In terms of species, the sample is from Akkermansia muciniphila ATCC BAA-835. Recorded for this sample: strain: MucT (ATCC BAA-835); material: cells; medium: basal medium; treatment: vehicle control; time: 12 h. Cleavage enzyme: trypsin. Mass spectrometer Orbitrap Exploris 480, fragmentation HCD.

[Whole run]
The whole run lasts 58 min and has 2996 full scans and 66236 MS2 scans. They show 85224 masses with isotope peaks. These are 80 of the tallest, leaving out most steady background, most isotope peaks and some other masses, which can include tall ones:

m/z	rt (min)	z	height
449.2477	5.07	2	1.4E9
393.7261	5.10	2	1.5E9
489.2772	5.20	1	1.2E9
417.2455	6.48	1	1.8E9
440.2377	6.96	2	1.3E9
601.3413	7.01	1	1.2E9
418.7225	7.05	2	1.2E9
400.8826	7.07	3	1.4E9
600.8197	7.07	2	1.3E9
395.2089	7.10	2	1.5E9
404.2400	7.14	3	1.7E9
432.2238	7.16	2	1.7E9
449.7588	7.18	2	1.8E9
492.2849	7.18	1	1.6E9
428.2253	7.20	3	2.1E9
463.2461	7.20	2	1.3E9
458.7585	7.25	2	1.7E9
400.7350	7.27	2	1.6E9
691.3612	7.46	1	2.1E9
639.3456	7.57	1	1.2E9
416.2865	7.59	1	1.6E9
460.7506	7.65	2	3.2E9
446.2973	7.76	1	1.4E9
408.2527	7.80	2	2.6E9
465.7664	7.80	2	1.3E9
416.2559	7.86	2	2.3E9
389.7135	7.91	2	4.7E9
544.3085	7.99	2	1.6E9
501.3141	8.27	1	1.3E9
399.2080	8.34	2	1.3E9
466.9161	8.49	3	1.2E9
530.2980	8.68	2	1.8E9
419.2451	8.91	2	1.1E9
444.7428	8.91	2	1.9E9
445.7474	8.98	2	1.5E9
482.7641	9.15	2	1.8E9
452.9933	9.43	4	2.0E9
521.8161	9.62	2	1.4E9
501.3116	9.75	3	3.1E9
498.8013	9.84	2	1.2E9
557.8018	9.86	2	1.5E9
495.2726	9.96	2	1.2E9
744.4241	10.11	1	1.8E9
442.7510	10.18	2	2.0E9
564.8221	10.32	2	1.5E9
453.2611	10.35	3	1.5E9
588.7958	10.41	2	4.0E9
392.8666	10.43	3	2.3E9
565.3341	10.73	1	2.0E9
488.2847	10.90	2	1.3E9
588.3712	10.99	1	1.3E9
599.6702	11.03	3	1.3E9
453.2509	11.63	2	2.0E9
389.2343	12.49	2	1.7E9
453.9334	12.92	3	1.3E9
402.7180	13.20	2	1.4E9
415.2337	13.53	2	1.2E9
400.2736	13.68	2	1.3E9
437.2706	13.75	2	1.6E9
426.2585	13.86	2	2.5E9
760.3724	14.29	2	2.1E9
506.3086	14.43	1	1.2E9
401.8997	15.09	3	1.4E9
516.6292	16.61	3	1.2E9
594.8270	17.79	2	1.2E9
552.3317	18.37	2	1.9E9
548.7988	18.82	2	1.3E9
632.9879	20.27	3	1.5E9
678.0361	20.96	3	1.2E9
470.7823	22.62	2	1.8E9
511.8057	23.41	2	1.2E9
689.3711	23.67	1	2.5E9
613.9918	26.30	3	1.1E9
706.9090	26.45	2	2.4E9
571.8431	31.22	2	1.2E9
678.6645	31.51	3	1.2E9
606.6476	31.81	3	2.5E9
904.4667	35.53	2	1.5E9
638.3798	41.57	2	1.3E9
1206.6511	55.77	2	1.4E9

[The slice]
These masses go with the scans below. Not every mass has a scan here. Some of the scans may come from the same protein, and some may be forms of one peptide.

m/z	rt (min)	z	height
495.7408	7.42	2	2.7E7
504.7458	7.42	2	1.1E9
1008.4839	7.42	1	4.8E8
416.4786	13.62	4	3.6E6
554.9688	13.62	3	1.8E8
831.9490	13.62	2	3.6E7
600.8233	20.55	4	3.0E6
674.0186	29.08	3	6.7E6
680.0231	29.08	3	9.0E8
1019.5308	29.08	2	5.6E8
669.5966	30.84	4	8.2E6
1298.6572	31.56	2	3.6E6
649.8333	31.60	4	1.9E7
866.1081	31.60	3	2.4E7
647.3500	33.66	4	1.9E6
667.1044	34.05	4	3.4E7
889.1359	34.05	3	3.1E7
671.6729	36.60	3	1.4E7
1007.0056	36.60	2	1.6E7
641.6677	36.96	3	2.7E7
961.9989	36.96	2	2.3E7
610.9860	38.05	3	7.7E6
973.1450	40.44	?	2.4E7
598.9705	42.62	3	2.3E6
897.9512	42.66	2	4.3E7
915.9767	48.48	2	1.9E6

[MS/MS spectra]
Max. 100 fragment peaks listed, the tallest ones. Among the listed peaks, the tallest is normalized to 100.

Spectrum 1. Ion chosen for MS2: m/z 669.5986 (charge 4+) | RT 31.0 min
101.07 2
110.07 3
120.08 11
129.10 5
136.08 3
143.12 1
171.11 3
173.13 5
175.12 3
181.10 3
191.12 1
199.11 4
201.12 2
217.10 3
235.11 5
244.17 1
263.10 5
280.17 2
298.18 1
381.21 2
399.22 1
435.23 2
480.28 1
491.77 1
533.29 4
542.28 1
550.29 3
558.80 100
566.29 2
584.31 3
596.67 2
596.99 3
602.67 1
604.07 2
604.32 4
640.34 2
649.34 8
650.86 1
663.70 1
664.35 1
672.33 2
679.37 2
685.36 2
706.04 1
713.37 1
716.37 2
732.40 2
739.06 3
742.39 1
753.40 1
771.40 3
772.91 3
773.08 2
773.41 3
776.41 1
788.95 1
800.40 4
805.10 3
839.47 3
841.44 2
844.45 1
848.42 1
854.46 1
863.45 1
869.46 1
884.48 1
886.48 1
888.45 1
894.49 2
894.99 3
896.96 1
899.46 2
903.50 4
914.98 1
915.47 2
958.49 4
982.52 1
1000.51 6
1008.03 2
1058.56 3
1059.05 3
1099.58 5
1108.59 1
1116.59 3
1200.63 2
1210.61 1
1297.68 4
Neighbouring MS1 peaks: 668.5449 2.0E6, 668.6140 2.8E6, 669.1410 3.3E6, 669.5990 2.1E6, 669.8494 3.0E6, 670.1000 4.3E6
Ions assigned:
imm(Q) 101.07
imm(H) 110.07
imm(F) 120.08
internal-PT-CO 171.11
internal-TV-CO 173.13
y1 175.12
internal-PT-H2O 181.10
internal-PT 199.11
internal-TV 201.12
a2 235.11
b2 263.10
internal-PTV-H2O 280.17
internal-PTV 298.18
internal-PTVT 399.22
y4 533.29
y9-NH3(2+) 550.29
y9(2+) 558.80
internal-PRKSD 584.31
y21(4+) 604.07
y21(4+) M+1 604.32
y18(3+) 706.04
y12(2+) 716.37
y19(3+) 739.06
y13(2+) 772.91
y13(2+) M+1 773.41
y21(3+) 805.10
y14(2+) 841.44
y15(2+) 914.98
y15(2+) M+1 915.47
y16(2+) 958.49
y17(2+) 1008.03
y9-NH3 1099.58
y9 1116.59
Shortlist:
1) FDPTVTVSFHLTVDPRKSDQMVR: 0.99
Source protein: Large ribosomal subunit protein uL1 (rplA, B2UQY5)

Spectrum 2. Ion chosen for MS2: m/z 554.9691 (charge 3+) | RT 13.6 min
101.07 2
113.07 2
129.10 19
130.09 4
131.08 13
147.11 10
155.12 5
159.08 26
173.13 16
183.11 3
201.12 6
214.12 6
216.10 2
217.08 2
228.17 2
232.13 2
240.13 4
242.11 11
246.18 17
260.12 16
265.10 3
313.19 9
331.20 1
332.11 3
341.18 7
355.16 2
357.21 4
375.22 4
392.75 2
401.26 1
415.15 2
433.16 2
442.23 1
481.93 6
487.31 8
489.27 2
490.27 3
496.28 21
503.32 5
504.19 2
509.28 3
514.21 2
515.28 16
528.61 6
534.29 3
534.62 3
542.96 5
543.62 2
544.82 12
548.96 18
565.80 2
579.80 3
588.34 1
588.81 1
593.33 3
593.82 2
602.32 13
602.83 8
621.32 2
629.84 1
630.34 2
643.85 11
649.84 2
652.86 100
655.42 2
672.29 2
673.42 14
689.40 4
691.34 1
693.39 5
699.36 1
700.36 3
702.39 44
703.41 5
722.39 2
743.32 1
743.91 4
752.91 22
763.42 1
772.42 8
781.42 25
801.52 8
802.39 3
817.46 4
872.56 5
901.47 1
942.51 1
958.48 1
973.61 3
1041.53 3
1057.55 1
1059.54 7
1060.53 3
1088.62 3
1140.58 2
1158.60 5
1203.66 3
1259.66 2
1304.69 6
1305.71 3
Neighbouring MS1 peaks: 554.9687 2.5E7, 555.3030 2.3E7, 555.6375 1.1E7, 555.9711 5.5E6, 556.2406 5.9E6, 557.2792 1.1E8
Ions assigned:
y1-H2O 129.10
y1-NH3 130.09
a2 131.08
y1 147.11
b2 159.08
internal-TV-CO 173.13
internal-TV-H2O 183.11
internal-TV 201.12
internal-TD 217.08
y2-H2O 228.17
a3 232.13
b3-H2O 242.11
y2 246.18
b3 260.12
internal-TDD 332.11
b4-H2O 341.18
y3-H2O 357.21
y3 375.22
y7-NH3(2+) 392.75
y7(2+) 401.26
internal-TDDT 433.16
b5-H2O 442.23
y9(2+) 487.31
y4 503.32
y10(2+) 544.82
parent-H2O(3+) 548.96
y11-H2O(2+) 593.33
y11-NH3(2+) 593.82
y12-H2O(2+) 643.85
y12(2+) 652.86
y6-H2O 655.42
y6 673.42
y13-H2O(2+) 693.39
b14-H2O(2+) 700.36
y13(2+) 702.39
y14-H2O(2+) 743.91
y14(2+) 752.91
y15-H2O(2+) 772.42
y15(2+) 781.42
y7 801.52
y8 872.56
y9 973.61
y10 1088.62
y11 1203.66
y12 1304.69
Shortlist:
1) TGTVTDDTAKAVKEVK: 0.99
Source protein: Large ribosomal subunit protein uL1 (rplA, B2UQY5)

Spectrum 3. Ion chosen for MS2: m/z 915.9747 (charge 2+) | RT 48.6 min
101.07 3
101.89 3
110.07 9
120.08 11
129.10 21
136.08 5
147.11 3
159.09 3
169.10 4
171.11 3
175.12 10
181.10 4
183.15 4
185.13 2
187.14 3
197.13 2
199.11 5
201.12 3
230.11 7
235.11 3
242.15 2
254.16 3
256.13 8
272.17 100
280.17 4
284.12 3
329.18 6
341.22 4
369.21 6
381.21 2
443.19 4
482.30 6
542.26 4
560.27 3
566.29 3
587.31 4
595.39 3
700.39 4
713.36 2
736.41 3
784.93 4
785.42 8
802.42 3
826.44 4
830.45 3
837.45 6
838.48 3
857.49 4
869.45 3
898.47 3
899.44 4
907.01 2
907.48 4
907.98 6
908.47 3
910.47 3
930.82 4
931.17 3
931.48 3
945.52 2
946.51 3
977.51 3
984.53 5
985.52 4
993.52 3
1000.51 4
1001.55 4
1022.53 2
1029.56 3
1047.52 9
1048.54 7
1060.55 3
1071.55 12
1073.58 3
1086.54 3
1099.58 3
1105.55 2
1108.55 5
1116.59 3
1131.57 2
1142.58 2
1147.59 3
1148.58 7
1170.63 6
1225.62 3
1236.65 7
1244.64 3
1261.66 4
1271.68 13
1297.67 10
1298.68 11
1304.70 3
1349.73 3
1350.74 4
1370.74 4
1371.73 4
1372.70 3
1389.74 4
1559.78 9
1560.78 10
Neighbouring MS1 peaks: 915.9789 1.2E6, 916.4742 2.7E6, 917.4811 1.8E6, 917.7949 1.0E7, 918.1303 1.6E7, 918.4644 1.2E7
Ions assigned:
imm(H) 110.07
imm(F) 120.08
y1 175.12
a2 235.11
y2 272.17
b4-H2O 443.19
b5-H2O 542.26
b5 560.27
y5 587.31
y6 700.39
y13(2+) 736.41
y14(2+) 784.93
y7 837.45
y8 984.53
y9 1071.55
y10 1170.63
b11 1244.64
y11 1271.68
y12 1370.74
y12 M+1 1371.73
b14 1559.78
b14 M+1 1560.78
Shortlist:
1) FDPTVTVSFHLTVDPR: 0.99
Source protein: Large ribosomal subunit protein uL1 (rplA, B2UQY5)

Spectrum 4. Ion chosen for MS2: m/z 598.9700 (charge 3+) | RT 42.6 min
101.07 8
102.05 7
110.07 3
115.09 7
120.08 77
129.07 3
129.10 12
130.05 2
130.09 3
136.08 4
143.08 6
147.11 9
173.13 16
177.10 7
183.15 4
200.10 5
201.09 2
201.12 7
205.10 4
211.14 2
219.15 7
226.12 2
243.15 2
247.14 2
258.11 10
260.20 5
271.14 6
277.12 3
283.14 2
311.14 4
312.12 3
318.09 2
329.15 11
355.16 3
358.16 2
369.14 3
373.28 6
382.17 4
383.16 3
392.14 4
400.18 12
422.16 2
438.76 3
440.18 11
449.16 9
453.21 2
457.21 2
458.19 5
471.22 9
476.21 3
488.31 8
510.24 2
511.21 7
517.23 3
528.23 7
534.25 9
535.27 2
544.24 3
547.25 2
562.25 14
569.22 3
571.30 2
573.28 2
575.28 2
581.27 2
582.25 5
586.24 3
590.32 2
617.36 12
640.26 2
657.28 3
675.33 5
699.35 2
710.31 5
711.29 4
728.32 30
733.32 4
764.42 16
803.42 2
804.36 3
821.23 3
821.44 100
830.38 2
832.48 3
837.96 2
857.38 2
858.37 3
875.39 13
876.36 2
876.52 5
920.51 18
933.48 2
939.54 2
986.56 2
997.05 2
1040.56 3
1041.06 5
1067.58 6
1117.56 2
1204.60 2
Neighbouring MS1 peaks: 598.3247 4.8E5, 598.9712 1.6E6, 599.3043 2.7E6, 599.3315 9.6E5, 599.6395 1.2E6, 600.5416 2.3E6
Ions assigned:
imm(Q) 101.07
imm(E) 102.05
a2 115.09
imm(F) 120.08
internal-AG 129.07
y1-H2O 129.10
y1-NH3 130.09
b2 143.08
y1 147.11
internal-GF-CO 177.10
internal-AQ 200.10
internal-EA 201.09
internal-GF 205.10
internal-FV-CO 219.15
a3 243.15
internal-FV 247.14
internal-QE 258.11
y2 260.20
b3 271.14
internal-EF 277.12
internal-AQE-H2O 311.14
internal-AQE 329.15
internal-EDL 358.16
y3 373.28
b4-H2O 382.17
b4-NH3 383.16
internal-FED 392.14
b4 400.18
internal-GFED 449.16
b5-H2O 453.21
b5 471.22
y4 488.31
b6-H2O 510.24
b6-NH3 511.21
b7-H2O 581.27
b7-NH3 582.25
y5 617.36
b8-H2O 710.31
b8-NH3 711.29
b8 728.32
y6 764.42
y7-H2O 803.42
y7 821.44
b9-H2O 857.38
b9-NH3 858.37
b9 875.39
y8 920.51
y9 1067.58
Shortlist:
1) AAQEAGAEFVGFEDLIK: 0.99
Source protein: Large ribosomal subunit protein uL1 (rplA, B2UQY5)

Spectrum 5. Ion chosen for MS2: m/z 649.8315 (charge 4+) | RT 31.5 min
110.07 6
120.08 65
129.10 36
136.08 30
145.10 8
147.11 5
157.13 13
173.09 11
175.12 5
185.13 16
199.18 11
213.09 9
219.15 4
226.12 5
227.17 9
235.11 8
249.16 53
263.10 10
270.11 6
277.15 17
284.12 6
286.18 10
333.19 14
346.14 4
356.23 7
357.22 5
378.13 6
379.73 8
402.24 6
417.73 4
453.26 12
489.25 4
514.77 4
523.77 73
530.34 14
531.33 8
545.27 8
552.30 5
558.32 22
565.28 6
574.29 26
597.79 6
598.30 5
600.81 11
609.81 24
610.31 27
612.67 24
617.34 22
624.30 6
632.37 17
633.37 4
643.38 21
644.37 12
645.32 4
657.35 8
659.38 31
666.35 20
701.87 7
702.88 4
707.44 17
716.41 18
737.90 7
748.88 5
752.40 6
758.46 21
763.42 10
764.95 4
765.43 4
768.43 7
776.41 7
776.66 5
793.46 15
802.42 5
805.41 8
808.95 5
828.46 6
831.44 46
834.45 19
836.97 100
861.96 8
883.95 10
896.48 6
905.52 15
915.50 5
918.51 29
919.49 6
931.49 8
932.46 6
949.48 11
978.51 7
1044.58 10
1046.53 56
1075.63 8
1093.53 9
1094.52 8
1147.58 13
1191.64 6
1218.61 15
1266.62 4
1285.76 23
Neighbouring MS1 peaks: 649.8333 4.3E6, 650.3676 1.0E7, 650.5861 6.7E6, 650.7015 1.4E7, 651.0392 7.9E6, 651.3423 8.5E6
Ions assigned:
imm(F) 120.08
y1-H2O 129.10
y1 147.11
internal-PDA 284.12
internal-TAI 286.18
b3 356.23
internal-DFD 378.13
y7(2+) 417.73
y9-H2O(2+) 514.77
y9(2+) 523.77
y10-H2O(2+) 565.28
y10(2+) 574.29
b11(2+) 597.79
y11-H2O(2+) 600.81
y11(2+) 609.81
y11(2+) M+1 610.31
b6 617.34
b12-H2O(2+) 624.30
y5 632.37
parent-H2O(4+) 645.32
y12-H2O(2+) 657.35
y12(2+) 666.35
y13(2+) 701.87
b7 716.41
y14(2+) 752.40
y6 763.42
b8 831.44
y7 834.45
y8 949.48
b9 978.51
y9 1046.53
b10 1093.53
y10 1147.58
y11 1218.61
Shortlist:
1) KVQGGFVDFDTAIATPDAMTEVRK: 0.99
Source protein: Large ribosomal subunit protein uL1 (rplA, B2UQY5)
Probably co-isolated: LYSGDKPLGLFVEKLNR, charge 3, m/z 650.37; its peaks: y1 175.12, b2 277.15, y3 402.24, y4 530.34, y5 659.38, y6 758.46, y7 905.52, b9 931.49, b10 1044.58, y9 1075.63, b11 1191.64, y11 1285.76

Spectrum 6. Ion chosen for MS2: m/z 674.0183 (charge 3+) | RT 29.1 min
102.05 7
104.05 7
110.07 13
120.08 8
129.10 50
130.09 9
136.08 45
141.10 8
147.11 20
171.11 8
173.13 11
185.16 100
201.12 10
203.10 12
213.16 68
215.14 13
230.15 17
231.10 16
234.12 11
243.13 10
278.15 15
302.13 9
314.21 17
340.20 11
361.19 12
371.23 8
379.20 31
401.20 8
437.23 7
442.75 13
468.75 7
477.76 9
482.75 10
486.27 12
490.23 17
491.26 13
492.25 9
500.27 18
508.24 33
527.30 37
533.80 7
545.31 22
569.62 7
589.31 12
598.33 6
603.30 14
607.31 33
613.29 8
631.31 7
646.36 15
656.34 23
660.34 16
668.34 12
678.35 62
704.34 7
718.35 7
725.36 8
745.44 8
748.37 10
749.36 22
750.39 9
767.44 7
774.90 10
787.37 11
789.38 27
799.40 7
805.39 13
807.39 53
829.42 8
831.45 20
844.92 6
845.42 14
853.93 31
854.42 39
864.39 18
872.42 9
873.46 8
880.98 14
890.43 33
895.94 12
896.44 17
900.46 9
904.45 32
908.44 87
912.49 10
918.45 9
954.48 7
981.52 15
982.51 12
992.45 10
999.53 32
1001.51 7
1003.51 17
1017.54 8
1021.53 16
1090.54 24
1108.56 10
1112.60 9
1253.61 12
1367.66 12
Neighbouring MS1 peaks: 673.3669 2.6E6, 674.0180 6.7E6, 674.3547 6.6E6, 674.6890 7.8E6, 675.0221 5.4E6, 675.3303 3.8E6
Ions assigned: none made
Shortlist: not identified

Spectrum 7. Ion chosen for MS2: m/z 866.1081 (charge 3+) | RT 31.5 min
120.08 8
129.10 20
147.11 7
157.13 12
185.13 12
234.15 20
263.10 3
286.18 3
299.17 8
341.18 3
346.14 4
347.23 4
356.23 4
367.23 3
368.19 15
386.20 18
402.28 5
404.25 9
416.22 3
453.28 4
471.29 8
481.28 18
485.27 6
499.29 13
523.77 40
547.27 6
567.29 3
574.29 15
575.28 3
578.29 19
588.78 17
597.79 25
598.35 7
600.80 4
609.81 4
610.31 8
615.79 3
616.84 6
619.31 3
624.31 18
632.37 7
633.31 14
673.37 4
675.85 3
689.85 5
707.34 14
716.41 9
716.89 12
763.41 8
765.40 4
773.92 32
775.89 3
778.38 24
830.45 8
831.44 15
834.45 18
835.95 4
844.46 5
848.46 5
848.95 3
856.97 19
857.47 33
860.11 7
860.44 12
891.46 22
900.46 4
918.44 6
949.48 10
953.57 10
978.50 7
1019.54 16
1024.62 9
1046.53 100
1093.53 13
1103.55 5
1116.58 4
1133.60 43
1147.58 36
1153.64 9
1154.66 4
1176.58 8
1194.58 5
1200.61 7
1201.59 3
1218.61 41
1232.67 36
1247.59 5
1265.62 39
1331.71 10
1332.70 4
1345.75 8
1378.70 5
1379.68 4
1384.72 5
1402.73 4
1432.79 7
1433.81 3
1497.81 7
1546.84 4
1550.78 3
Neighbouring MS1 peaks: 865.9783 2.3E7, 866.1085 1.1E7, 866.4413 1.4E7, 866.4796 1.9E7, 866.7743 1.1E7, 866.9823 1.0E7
Same neutral mass as scan 5, in a different charge state and at about the same time. Recurring here: that scan's y7, y8, y9, y9(2+), y10, y10(2+), y11 and y11(2+).
Ions assigned:
imm(F) 120.08
y1-H2O 129.10
y1 147.11
internal-AI-CO 157.13
internal-AI 185.13
internal-DF 263.10
internal-TAI 286.18
b3 356.23
y3 402.28
b8(2+) 416.22
y9(2+) 523.77
b10(2+) 547.27
y10(2+) 574.29
b11-H2O(2+) 588.78
b11(2+) 597.79
y11-H2O(2+) 600.80
y11(2+) 609.81
b12-H2O(2+) 624.31
y5 632.37
b12(2+) 633.31
b13(2+) 689.85
b7 716.41
y6 763.41
b15(2+) 775.89
b8 831.44
y7 834.45
parent-H2O(3+) 860.11
parent-NH3(3+) 860.44
y8 949.48
b9 978.50
y9 1046.53
b10 1093.53
y10 1147.58
b11-H2O 1176.58
b11 1194.58
y11-H2O 1200.61
y11-NH3 1201.59
y11 1218.61
b12-H2O 1247.59
b12 1265.62
y12 1331.71
b13 1378.70
y13-H2O 1384.72
y13 1402.73
b15 1550.78
Shortlist:
1) KVQGGFVDFDTAIATPDAMTEVRK: 0.99
Source protein: Large ribosomal subunit protein uL1 (rplA, B2UQY5)

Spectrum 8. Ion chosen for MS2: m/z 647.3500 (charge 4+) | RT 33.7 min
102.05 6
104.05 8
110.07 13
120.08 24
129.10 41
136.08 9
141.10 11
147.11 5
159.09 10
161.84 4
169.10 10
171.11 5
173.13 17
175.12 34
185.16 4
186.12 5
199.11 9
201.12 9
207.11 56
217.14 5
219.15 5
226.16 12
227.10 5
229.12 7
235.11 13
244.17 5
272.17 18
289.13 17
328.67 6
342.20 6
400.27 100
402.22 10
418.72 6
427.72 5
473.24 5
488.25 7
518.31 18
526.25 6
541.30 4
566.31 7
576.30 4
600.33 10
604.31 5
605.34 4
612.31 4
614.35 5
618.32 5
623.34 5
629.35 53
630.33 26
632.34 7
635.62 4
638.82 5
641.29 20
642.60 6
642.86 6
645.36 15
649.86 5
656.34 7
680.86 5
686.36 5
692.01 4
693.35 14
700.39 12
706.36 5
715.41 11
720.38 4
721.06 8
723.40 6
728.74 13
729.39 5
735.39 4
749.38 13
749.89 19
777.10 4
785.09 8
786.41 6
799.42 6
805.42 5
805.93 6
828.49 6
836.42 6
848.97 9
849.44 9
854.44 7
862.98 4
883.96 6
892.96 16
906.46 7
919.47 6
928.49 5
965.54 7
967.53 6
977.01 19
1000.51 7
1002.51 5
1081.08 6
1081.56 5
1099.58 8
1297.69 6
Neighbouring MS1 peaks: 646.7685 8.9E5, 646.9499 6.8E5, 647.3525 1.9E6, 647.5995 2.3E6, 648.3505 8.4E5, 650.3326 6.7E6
Ions assigned:
imm(H) 110.07
imm(F) 120.08
y1-H2O 129.10
y1 147.11
a2 207.11
b2 235.11
y3 400.27
internal-PKFD 488.25
y15(3+) 566.31
y10(2+) 600.33
parent-H2O(4+) 642.86
y11(2+) 649.86
internal-PAPKFD 656.34
y12(2+) 700.39
y6 715.41
y19(3+) 728.74
y7 828.49
y15(2+) 848.97
y8 965.54
Shortlist:
1) SFPAPKFDPTVTVSFHLTVDPRK: 0.99
Source protein: Large ribosomal subunit protein uL1 (rplA, B2UQY5)

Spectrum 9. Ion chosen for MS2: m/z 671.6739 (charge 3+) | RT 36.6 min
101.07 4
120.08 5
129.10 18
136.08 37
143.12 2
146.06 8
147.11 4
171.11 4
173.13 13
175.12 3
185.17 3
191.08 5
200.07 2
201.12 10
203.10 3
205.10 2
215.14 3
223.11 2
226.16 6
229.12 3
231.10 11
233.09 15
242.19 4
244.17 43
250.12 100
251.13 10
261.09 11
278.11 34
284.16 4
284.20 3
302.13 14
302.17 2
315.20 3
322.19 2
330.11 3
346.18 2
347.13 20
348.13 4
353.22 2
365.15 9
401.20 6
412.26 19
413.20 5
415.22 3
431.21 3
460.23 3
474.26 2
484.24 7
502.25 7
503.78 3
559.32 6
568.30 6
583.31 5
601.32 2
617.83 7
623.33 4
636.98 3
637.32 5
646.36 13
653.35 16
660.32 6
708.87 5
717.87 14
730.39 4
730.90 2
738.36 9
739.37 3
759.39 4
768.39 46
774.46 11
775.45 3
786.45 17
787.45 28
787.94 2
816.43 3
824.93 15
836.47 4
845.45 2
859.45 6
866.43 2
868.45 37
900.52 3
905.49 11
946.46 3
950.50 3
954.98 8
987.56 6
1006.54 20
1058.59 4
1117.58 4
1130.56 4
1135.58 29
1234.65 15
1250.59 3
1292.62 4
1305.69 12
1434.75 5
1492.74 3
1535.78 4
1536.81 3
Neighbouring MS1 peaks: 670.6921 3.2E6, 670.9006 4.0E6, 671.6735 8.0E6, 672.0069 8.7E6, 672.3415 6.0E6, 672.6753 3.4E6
Ions assigned:
imm(F) 120.08
y1-H2O 129.10
imm(Y) 136.08
internal-AV-CO 143.12
y1 147.11
internal-AV 171.11
internal-SI-CO 173.13
internal-SI 201.12
internal-TE-CO 203.10
internal-IT 215.14
y2-H2O 226.16
internal-VE 229.12
internal-TE 231.10
y2 244.17
a2 250.12
b2-NH3 261.09
b2 278.11
internal-SIT-H2O 284.16
internal-TEA 302.13
internal-SIT 302.17
y3 315.20
b3-H2O 347.13
b3 365.15
internal-TEAV 401.20
y4 412.26
internal-ITEA 415.22
internal-SITE 431.21
y9(2+) 503.78
y5 559.32
y10(2+) 568.30
y11(2+) 617.83
y6 646.36
y12(2+) 653.35
y13-H2O(2+) 708.87
y13(2+) 717.87
y14-H2O(2+) 759.39
y14(2+) 768.39
y7 774.46
y15(2+) 824.93
y16-H2O(2+) 859.45
y16(2+) 868.45
y8 905.49
y9 1006.54
y10-H2O 1117.58
y10 1135.58
y11 1234.65
y12 1305.69
y14 1535.78
Shortlist:
1) NYSITEAVETMKSFPAPK: 0.99
Source protein: Large ribosomal subunit protein uL1 (rplA, B2UQY5)

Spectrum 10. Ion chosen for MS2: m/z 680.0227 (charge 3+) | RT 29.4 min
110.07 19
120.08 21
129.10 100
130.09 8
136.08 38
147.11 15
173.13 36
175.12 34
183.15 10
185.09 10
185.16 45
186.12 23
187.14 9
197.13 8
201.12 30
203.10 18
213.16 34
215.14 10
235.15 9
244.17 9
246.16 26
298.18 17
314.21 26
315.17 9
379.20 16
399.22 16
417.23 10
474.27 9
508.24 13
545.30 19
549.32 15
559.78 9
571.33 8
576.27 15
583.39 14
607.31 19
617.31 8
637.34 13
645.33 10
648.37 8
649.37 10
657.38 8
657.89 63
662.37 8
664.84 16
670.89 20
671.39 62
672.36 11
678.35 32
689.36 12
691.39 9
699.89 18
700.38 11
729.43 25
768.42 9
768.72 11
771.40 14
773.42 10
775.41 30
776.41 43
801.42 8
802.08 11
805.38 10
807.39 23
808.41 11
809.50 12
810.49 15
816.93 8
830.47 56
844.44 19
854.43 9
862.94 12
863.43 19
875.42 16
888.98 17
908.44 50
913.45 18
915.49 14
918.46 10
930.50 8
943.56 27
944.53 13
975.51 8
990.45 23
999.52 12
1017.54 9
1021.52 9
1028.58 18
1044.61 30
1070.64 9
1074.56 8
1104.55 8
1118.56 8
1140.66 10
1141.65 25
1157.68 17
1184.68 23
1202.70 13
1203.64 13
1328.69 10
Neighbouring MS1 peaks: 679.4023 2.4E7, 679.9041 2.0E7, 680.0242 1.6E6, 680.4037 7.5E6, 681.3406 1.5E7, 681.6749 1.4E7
Ions assigned:
y1-H2O 129.10
y1-NH3 130.09
imm(Y) 136.08
y1 147.11
a2 185.16
b2 213.16
internal-VTP 298.18
b3 314.21
y3 379.20
y4 508.24
y5 607.31
y6 678.35
y7 807.39
y15(2+) 862.94
y8 908.44
y16(2+) 913.45
b8 930.50
b9-H2O 999.52
b9 1017.54
y9 1021.52
Shortlist:
1) LVTPNKNYSITEAVETMK: 0.99
Source protein: Large ribosomal subunit protein uL1 (rplA, B2UQY5)
Probably co-isolated: TTLTLTAIAQAQK, charge 2, m/z 680.40; its peaks: b2 203.10, b4 417.23, y4 474.27, y7 729.43, y8 830.47, y9 943.56, y10 1044.61, y11 1157.68

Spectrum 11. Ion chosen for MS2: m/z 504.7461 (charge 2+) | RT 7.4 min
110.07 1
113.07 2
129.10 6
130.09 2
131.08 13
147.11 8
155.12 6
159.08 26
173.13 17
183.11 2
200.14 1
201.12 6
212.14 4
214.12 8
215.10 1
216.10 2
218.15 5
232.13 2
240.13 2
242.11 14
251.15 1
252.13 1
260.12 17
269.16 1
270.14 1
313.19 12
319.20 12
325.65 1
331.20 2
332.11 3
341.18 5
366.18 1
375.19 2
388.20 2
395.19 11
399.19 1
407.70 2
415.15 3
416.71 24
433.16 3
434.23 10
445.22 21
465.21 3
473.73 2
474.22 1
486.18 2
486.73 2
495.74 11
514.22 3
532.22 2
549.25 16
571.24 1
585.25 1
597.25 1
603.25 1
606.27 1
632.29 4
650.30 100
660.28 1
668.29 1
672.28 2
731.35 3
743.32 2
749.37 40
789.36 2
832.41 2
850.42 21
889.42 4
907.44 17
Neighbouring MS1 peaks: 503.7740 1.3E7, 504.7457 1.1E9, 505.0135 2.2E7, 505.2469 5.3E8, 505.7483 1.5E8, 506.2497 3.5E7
Against scan 2, the neutral mass is about 654.41 Da lighter. Recurring here: scan 2's b2, b3 and y1. Moved by the same mass: scan 2's y8 to 218.15 (y2 here), y9 to 319.20 (y3 here), y10 to 434.23 (y4 here), y11 to 549.25 (y5 here), y12 to 650.30 (y6 here).
Ions assigned:
y1-H2O 129.10
y1-NH3 130.09
a2 131.08
y1 147.11
b2 159.08
y2-H2O 200.14
y2-NH3 201.12
y2 218.15
a3 232.13
b3-H2O 242.11
b3 260.12
y3 319.20
y6(2+) 325.65
internal-TDD 332.11
b4-H2O 341.18
y7-H2O(2+) 366.18
y7(2+) 375.19
y8-H2O(2+) 416.71
internal-TDDT 433.16
y4 434.23
y9-H2O(2+) 445.22
parent-H2O(2+) 495.74
y5-NH3 532.22
y5 549.25
y6-H2O 632.29
y6 650.30
b7-H2O 672.28
y7-H2O 731.35
y7 749.37
y8-H2O 832.41
y8 850.42
y9-H2O 889.42
y9 907.44
Shortlist:
1) TGTVTDDTAK: 0.99
Source protein: Large ribosomal subunit protein uL1 (rplA, B2UQY5)

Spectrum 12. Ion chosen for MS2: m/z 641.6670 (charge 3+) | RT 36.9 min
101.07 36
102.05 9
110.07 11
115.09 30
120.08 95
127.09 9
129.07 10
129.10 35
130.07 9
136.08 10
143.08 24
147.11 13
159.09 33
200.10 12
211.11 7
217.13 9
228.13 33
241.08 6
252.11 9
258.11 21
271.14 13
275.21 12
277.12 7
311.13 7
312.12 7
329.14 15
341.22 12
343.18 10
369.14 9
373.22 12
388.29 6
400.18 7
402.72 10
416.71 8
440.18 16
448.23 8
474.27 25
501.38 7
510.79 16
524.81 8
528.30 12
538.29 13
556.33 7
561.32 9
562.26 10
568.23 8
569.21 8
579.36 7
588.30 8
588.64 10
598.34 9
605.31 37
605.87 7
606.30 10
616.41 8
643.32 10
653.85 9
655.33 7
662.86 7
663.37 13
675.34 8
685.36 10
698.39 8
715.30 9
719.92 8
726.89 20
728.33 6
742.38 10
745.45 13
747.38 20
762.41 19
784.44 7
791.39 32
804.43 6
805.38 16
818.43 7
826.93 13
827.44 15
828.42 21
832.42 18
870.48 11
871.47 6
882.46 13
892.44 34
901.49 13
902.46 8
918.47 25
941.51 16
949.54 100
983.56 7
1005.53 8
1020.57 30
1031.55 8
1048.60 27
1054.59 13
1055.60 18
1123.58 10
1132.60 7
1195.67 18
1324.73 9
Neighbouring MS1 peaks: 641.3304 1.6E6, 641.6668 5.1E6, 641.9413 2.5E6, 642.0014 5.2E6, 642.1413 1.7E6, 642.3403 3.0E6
Relative to scan 4, the neutral mass is about 128.09 Da heavier. Recurring here: scan 4's b2, b3, b4, b8 and y1. Shifted by that mass: scan 4's y2 to 388.29 (y3 here), y3 to 501.38 (y4 here), y4 to 616.41 (y5 here), y5 to 745.45 (y6 here), y7 to 949.54 (y8 here).
Ions assigned:
imm(Q) 101.07
imm(E) 102.05
a2 115.09
imm(F) 120.08
y1-H2O 129.10
b2 143.08
y1 147.11
internal-AGA 200.10
internal-EAG 258.11
b3 271.14
y2 275.21
internal-AQE-H2O 311.13
internal-AQE 329.14
y6(2+) 373.22
y3 388.29
b4 400.18
y4 501.38
y9(2+) 524.81
y10(2+) 598.34
y5 616.41
y11-H2O(2+) 653.85
y11(2+) 662.86
y12(2+) 698.39
y13(2+) 726.89
b8 728.33
y6 745.45
y14(2+) 762.41
y15-NH3(2+) 818.43
y15(2+) 826.93
y15(2+) M+1 827.44
y16-NH3(2+) 882.46
y8 949.54
y9 1048.60
y10 1195.67
y11 1324.73
Shortlist:
1) AAQEAGAEFVGFEDLIKK: 0.99
Source protein: Large ribosomal subunit protein uL1 (rplA, B2UQY5)

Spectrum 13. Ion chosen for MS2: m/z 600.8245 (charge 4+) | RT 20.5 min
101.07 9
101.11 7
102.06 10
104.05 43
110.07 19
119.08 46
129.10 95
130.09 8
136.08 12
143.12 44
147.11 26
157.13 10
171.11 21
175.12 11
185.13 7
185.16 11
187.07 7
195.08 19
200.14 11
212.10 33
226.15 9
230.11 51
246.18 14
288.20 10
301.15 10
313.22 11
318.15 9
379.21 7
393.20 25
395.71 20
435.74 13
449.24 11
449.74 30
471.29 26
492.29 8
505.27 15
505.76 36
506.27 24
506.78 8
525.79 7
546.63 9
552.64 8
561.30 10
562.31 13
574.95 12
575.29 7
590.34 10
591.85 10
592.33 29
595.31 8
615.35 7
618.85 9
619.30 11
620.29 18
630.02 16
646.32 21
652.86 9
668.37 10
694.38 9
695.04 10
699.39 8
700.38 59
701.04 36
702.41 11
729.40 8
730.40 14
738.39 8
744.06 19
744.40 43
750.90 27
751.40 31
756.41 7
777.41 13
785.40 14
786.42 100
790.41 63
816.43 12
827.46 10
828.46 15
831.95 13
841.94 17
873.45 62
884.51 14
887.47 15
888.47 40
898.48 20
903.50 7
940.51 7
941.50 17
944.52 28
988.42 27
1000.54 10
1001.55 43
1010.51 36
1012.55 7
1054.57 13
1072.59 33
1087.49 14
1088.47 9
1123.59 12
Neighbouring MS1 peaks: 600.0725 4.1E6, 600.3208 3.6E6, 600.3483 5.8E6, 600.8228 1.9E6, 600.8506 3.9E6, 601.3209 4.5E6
Against scan 2, this peptide measures about 737.38 Da heavier. The peaks in common include scan 2's y1, y2 and y12(2+).
Ions assigned:
imm(K) 101.11
imm(E) 102.06
imm(M) 104.05
y1-H2O 129.10
y1-NH3 130.09
a2 143.12
y1 147.11
b2 171.11
y2 246.18
y18(3+) 630.02
y12(2+) 652.86
y20(3+) 700.38
b7 738.39
y21(3+) 744.06
y14-NH3(2+) 744.40
y16(2+) 831.95
y18(2+) 944.52
Shortlist:
1) GLMPNPKTGTVTDDTAKAVKEVK: 0.75
Source protein: Large ribosomal subunit protein uL1 (rplA, B2UQY5), if the peptide is right
Probably co-isolated: TQATYLLHGAVSQQQR, charge 3, m/z 600.98; its peaks: y1 175.12, b2 230.11, b3 301.15, y5 646.32, y7 816.43, y8 873.45, y9 1010.51, y10 1123.59

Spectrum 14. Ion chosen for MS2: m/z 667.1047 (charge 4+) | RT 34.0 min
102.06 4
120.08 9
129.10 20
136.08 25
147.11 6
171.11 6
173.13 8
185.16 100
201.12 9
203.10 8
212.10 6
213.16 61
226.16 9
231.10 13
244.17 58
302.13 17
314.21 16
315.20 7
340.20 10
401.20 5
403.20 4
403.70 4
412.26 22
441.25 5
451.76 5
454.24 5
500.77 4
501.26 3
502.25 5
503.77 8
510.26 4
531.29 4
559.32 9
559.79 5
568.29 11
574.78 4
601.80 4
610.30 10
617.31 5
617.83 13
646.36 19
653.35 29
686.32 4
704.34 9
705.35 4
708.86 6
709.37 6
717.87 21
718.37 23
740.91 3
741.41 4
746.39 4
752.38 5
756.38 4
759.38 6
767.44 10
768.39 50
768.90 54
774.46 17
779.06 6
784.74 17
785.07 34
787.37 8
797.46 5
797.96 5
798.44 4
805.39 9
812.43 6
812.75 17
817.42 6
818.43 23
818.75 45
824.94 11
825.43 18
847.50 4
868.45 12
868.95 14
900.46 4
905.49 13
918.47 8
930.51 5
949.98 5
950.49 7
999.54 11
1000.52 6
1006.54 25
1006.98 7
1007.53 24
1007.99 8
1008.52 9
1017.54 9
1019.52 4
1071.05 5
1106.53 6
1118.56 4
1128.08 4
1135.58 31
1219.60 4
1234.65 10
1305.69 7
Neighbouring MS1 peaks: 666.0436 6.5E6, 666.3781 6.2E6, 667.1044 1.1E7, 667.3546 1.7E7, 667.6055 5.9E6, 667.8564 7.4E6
Compared with scan 10, this peptide measures about 627.34 Da heavier. Shared peaks include that scan's b2, b3, b8, b9 and y1. Moved by the same mass: that scan's y3 to 1006.54 (y9 here), y4 to 1135.58 (y10 here), y5 to 1234.65 (y11 here), y6 to 1305.69 (y12 here).
Ions assigned:
imm(E) 102.06
imm(F) 120.08
y1-H2O 129.10
imm(Y) 136.08
y1 147.11
internal-AV 171.11
internal-VT-CO 173.13
a2 185.16
internal-VT 201.12
internal-TE-CO 203.10
internal-PN 212.10
b2 213.16
y2-H2O 226.16
internal-TE 231.10
y2 244.17
internal-TEA 302.13
b3 314.21
y3 315.20
internal-PNK 340.20
internal-TEAV 401.20
internal-SFPA 403.20
y4 412.26
internal-TPNK 441.25
internal-PNKN 454.24
b9-NH3(2+) 500.77
y9(2+) 503.77
y5 559.32
y10-NH3(2+) 559.79
y10(2+) 568.29
internal-PNKNY 617.31
y11(2+) 617.83
y6 646.36
y12(2+) 653.35
internal-PNKNYS 704.34
y13-H2O(2+) 708.86
y13-H2O(2+) M+1 709.37
y13(2+) 717.87
y13(2+) M+1 718.37
y20(3+) 752.38
y14-H2O(2+) 759.38
b7 767.44
y14(2+) 768.39
y14(2+) M+1 768.90
y7 774.46
y21(3+) 784.74
y21(3+) M+1 785.07
y22(3+) 818.43
y15(2+) 824.94
y15(2+) M+1 825.43
y16(2+) 868.45
y16(2+) M+1 868.95
y8 905.49
b8 930.51
y17(2+) 949.98
y17(2+) M+1 950.49
b9-H2O 999.54
b9-NH3 1000.52
y9 1006.54
b9 1017.54
y19(2+) 1071.05
y10-NH3 1118.56
y20(2+) 1128.08
y10 1135.58
y11 1234.65
y12 1305.69
Shortlist:
1) LVTPNKNYSITEAVETMKSFPAPK: 0.99
Source protein: Large ribosomal subunit protein uL1 (rplA, B2UQY5)

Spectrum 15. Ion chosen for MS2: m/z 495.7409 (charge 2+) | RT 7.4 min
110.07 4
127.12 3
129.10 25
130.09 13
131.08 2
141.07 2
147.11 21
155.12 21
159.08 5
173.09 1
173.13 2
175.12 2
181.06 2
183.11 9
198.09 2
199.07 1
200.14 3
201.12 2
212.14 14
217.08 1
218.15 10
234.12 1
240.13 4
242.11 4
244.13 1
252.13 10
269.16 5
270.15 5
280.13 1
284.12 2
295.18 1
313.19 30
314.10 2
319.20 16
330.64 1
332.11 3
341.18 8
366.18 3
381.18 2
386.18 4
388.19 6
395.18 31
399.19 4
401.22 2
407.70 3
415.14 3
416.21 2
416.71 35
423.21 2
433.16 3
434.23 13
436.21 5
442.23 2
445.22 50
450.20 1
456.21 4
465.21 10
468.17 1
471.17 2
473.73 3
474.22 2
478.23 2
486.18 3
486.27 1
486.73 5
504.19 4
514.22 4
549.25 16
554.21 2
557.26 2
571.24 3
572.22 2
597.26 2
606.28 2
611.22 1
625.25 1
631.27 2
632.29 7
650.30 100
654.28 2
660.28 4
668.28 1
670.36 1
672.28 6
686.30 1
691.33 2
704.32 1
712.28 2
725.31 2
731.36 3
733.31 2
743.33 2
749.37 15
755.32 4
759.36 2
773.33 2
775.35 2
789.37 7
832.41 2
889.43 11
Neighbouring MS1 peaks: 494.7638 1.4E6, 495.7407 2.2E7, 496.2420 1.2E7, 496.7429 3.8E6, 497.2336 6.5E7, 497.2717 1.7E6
Against scan 11, the neutral mass is about 18.01 Da lighter. The peaks in common include that scan's b2, y1, y2, y3, y4, y5, y6 and y7. Shifted by that mass: that scan's b3 to 242.11, y9 to 889.43.
Ions assigned:
y1-H2O 129.10
y1-NH3 130.09
a2 131.08
b2-H2O 141.07
y1 147.11
internal-T[Dehydrated]V-CO 155.12
b2 159.08
internal-TA 173.09
internal-T[Dehydrated]V 183.11
internal-TD-H2O 199.07
y2-H2O 200.14
y2-NH3 201.12
internal-TD 217.08
y2 218.15
internal-GT[Dehydrated]V 240.13
b3 242.11
a4 313.19
internal-TDD-H2O 314.10
y3 319.20
internal-TDD 332.11
b4 341.18
y7-H2O(2+) 366.18
internal-T[Dehydrated]VTD 399.19
y8-H2O(2+) 407.70
y4-H2O 416.21
y8(2+) 416.71
internal-TDDT 433.16
y4 434.23
y9-H2O(2+) 436.21
b5 442.23
y9(2+) 445.22
parent-H2O(2+) 486.73
y5 549.25
b6 557.26
y6-H2O 632.29
y6 650.30
b7-H2O 654.28
b7 672.28
y7-H2O 731.36
y7 749.37
b8-H2O 755.32
b8 773.33
y9 889.43
Shortlist:
1) TGT[Dehydrated]VTDDTAK: 0.90
Source protein: Large ribosomal subunit protein uL1 (rplA, B2UQY5)

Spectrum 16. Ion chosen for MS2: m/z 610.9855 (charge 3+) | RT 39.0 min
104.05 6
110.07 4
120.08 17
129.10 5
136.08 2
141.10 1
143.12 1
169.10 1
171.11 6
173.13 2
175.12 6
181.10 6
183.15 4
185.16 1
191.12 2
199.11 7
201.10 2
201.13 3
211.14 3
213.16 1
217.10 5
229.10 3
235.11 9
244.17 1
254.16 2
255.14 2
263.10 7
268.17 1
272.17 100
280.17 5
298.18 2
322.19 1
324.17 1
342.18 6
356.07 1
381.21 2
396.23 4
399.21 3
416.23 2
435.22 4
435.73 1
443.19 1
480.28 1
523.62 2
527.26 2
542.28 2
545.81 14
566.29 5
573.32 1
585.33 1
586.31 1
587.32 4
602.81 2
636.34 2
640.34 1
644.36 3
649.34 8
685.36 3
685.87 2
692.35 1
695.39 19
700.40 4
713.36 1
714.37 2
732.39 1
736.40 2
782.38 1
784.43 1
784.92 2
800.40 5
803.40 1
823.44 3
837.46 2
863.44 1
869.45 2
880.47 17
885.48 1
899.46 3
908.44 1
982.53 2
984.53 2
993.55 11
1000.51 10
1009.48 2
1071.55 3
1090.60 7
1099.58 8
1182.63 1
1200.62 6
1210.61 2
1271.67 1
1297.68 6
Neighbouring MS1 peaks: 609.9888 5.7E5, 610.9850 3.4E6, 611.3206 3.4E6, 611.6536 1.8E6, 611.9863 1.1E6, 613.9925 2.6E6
The same neutral mass as scan 3, at another charge, but 10 min earlier. Shared peaks include scan 3's y5, y6, y7, y8, y9, y11, y13(2+) and y14(2+).
Ions assigned:
imm(H) 110.07
imm(F) 120.08
internal-PT-CO 171.11
internal-TV-CO 173.13
y1 175.12
internal-PT-H2O 181.10
internal-PT 199.11
internal-TV 201.13
a2 235.11
y2-H2O 254.16
y2-NH3 255.14
b2 263.10
y2 272.17
internal-PTV-H2O 280.17
internal-PTV 298.18
internal-TVSF 435.22
b4-H2O 443.19
y14(3+) 523.62
internal-PTVTVS 585.33
y5 587.32
y11(2+) 636.34
y12(2+) 685.87
y6 700.40
y13(2+) 736.40
y14(2+) 784.92
y7 837.46
y8 984.53
y9 1071.55
y11 1271.67
Shortlist:
1) FDPTVTVSFHLTVDPR: 0.99
Source protein: Large ribosomal subunit protein uL1 (rplA, B2UQY5)

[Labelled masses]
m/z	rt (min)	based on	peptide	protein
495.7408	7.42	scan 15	TGT[Dehydrated]VTDDTAK	rplA
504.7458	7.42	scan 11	TGTVTDDTAK	rplA
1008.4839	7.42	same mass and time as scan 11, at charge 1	TGTVTDDTAK	rplA
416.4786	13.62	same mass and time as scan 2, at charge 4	TGTVTDDTAKAVKEVK	rplA
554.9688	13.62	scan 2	TGTVTDDTAKAVKEVK	rplA
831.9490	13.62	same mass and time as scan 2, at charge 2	TGTVTDDTAKAVKEVK	rplA
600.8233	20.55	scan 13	GLMPNPKTGTVTDDTAKAVKEVK (uncertain)	rplA, if the peptide is right
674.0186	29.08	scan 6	unassigned	-
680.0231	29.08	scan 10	LVTPNKNYSITEAVETMK	rplA
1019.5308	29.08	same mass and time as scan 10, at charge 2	LVTPNKNYSITEAVETMK	rplA
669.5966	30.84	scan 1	FDPTVTVSFHLTVDPRKSDQMVR	rplA
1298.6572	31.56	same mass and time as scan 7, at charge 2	KVQGGFVDFDTAIATPDAMTEVRK	rplA
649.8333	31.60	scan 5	KVQGGFVDFDTAIATPDAMTEVRK	rplA
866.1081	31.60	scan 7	KVQGGFVDFDTAIATPDAMTEVRK	rplA
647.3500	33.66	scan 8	SFPAPKFDPTVTVSFHLTVDPRK	rplA
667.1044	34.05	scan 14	LVTPNKNYSITEAVETMKSFPAPK	rplA
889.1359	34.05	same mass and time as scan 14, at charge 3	LVTPNKNYSITEAVETMKSFPAPK	rplA
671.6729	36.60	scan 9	NYSITEAVETMKSFPAPK	rplA
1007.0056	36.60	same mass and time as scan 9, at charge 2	NYSITEAVETMKSFPAPK	rplA
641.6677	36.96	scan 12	AAQEAGAEFVGFEDLIKK	rplA
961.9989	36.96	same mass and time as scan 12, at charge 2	AAQEAGAEFVGFEDLIKK	rplA
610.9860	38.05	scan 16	FDPTVTVSFHLTVDPR	rplA
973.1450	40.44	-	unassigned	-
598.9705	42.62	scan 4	AAQEAGAEFVGFEDLIK	rplA
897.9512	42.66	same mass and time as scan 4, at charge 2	AAQEAGAEFVGFEDLIK	rplA
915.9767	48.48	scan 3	FDPTVTVSFHLTVDPR	rplA

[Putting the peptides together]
- Scans 1, 2, 3, 4, 5, 7, 8, 9, 10, 11, 12, 14, 15 and 16: 11 peptides of Large ribosomal subunit protein uL1 (rplA, B2UQY5). These scans cover residues 15-61, 87-127 and 143-158 of its 233 residues. Scan 13 may belong here too.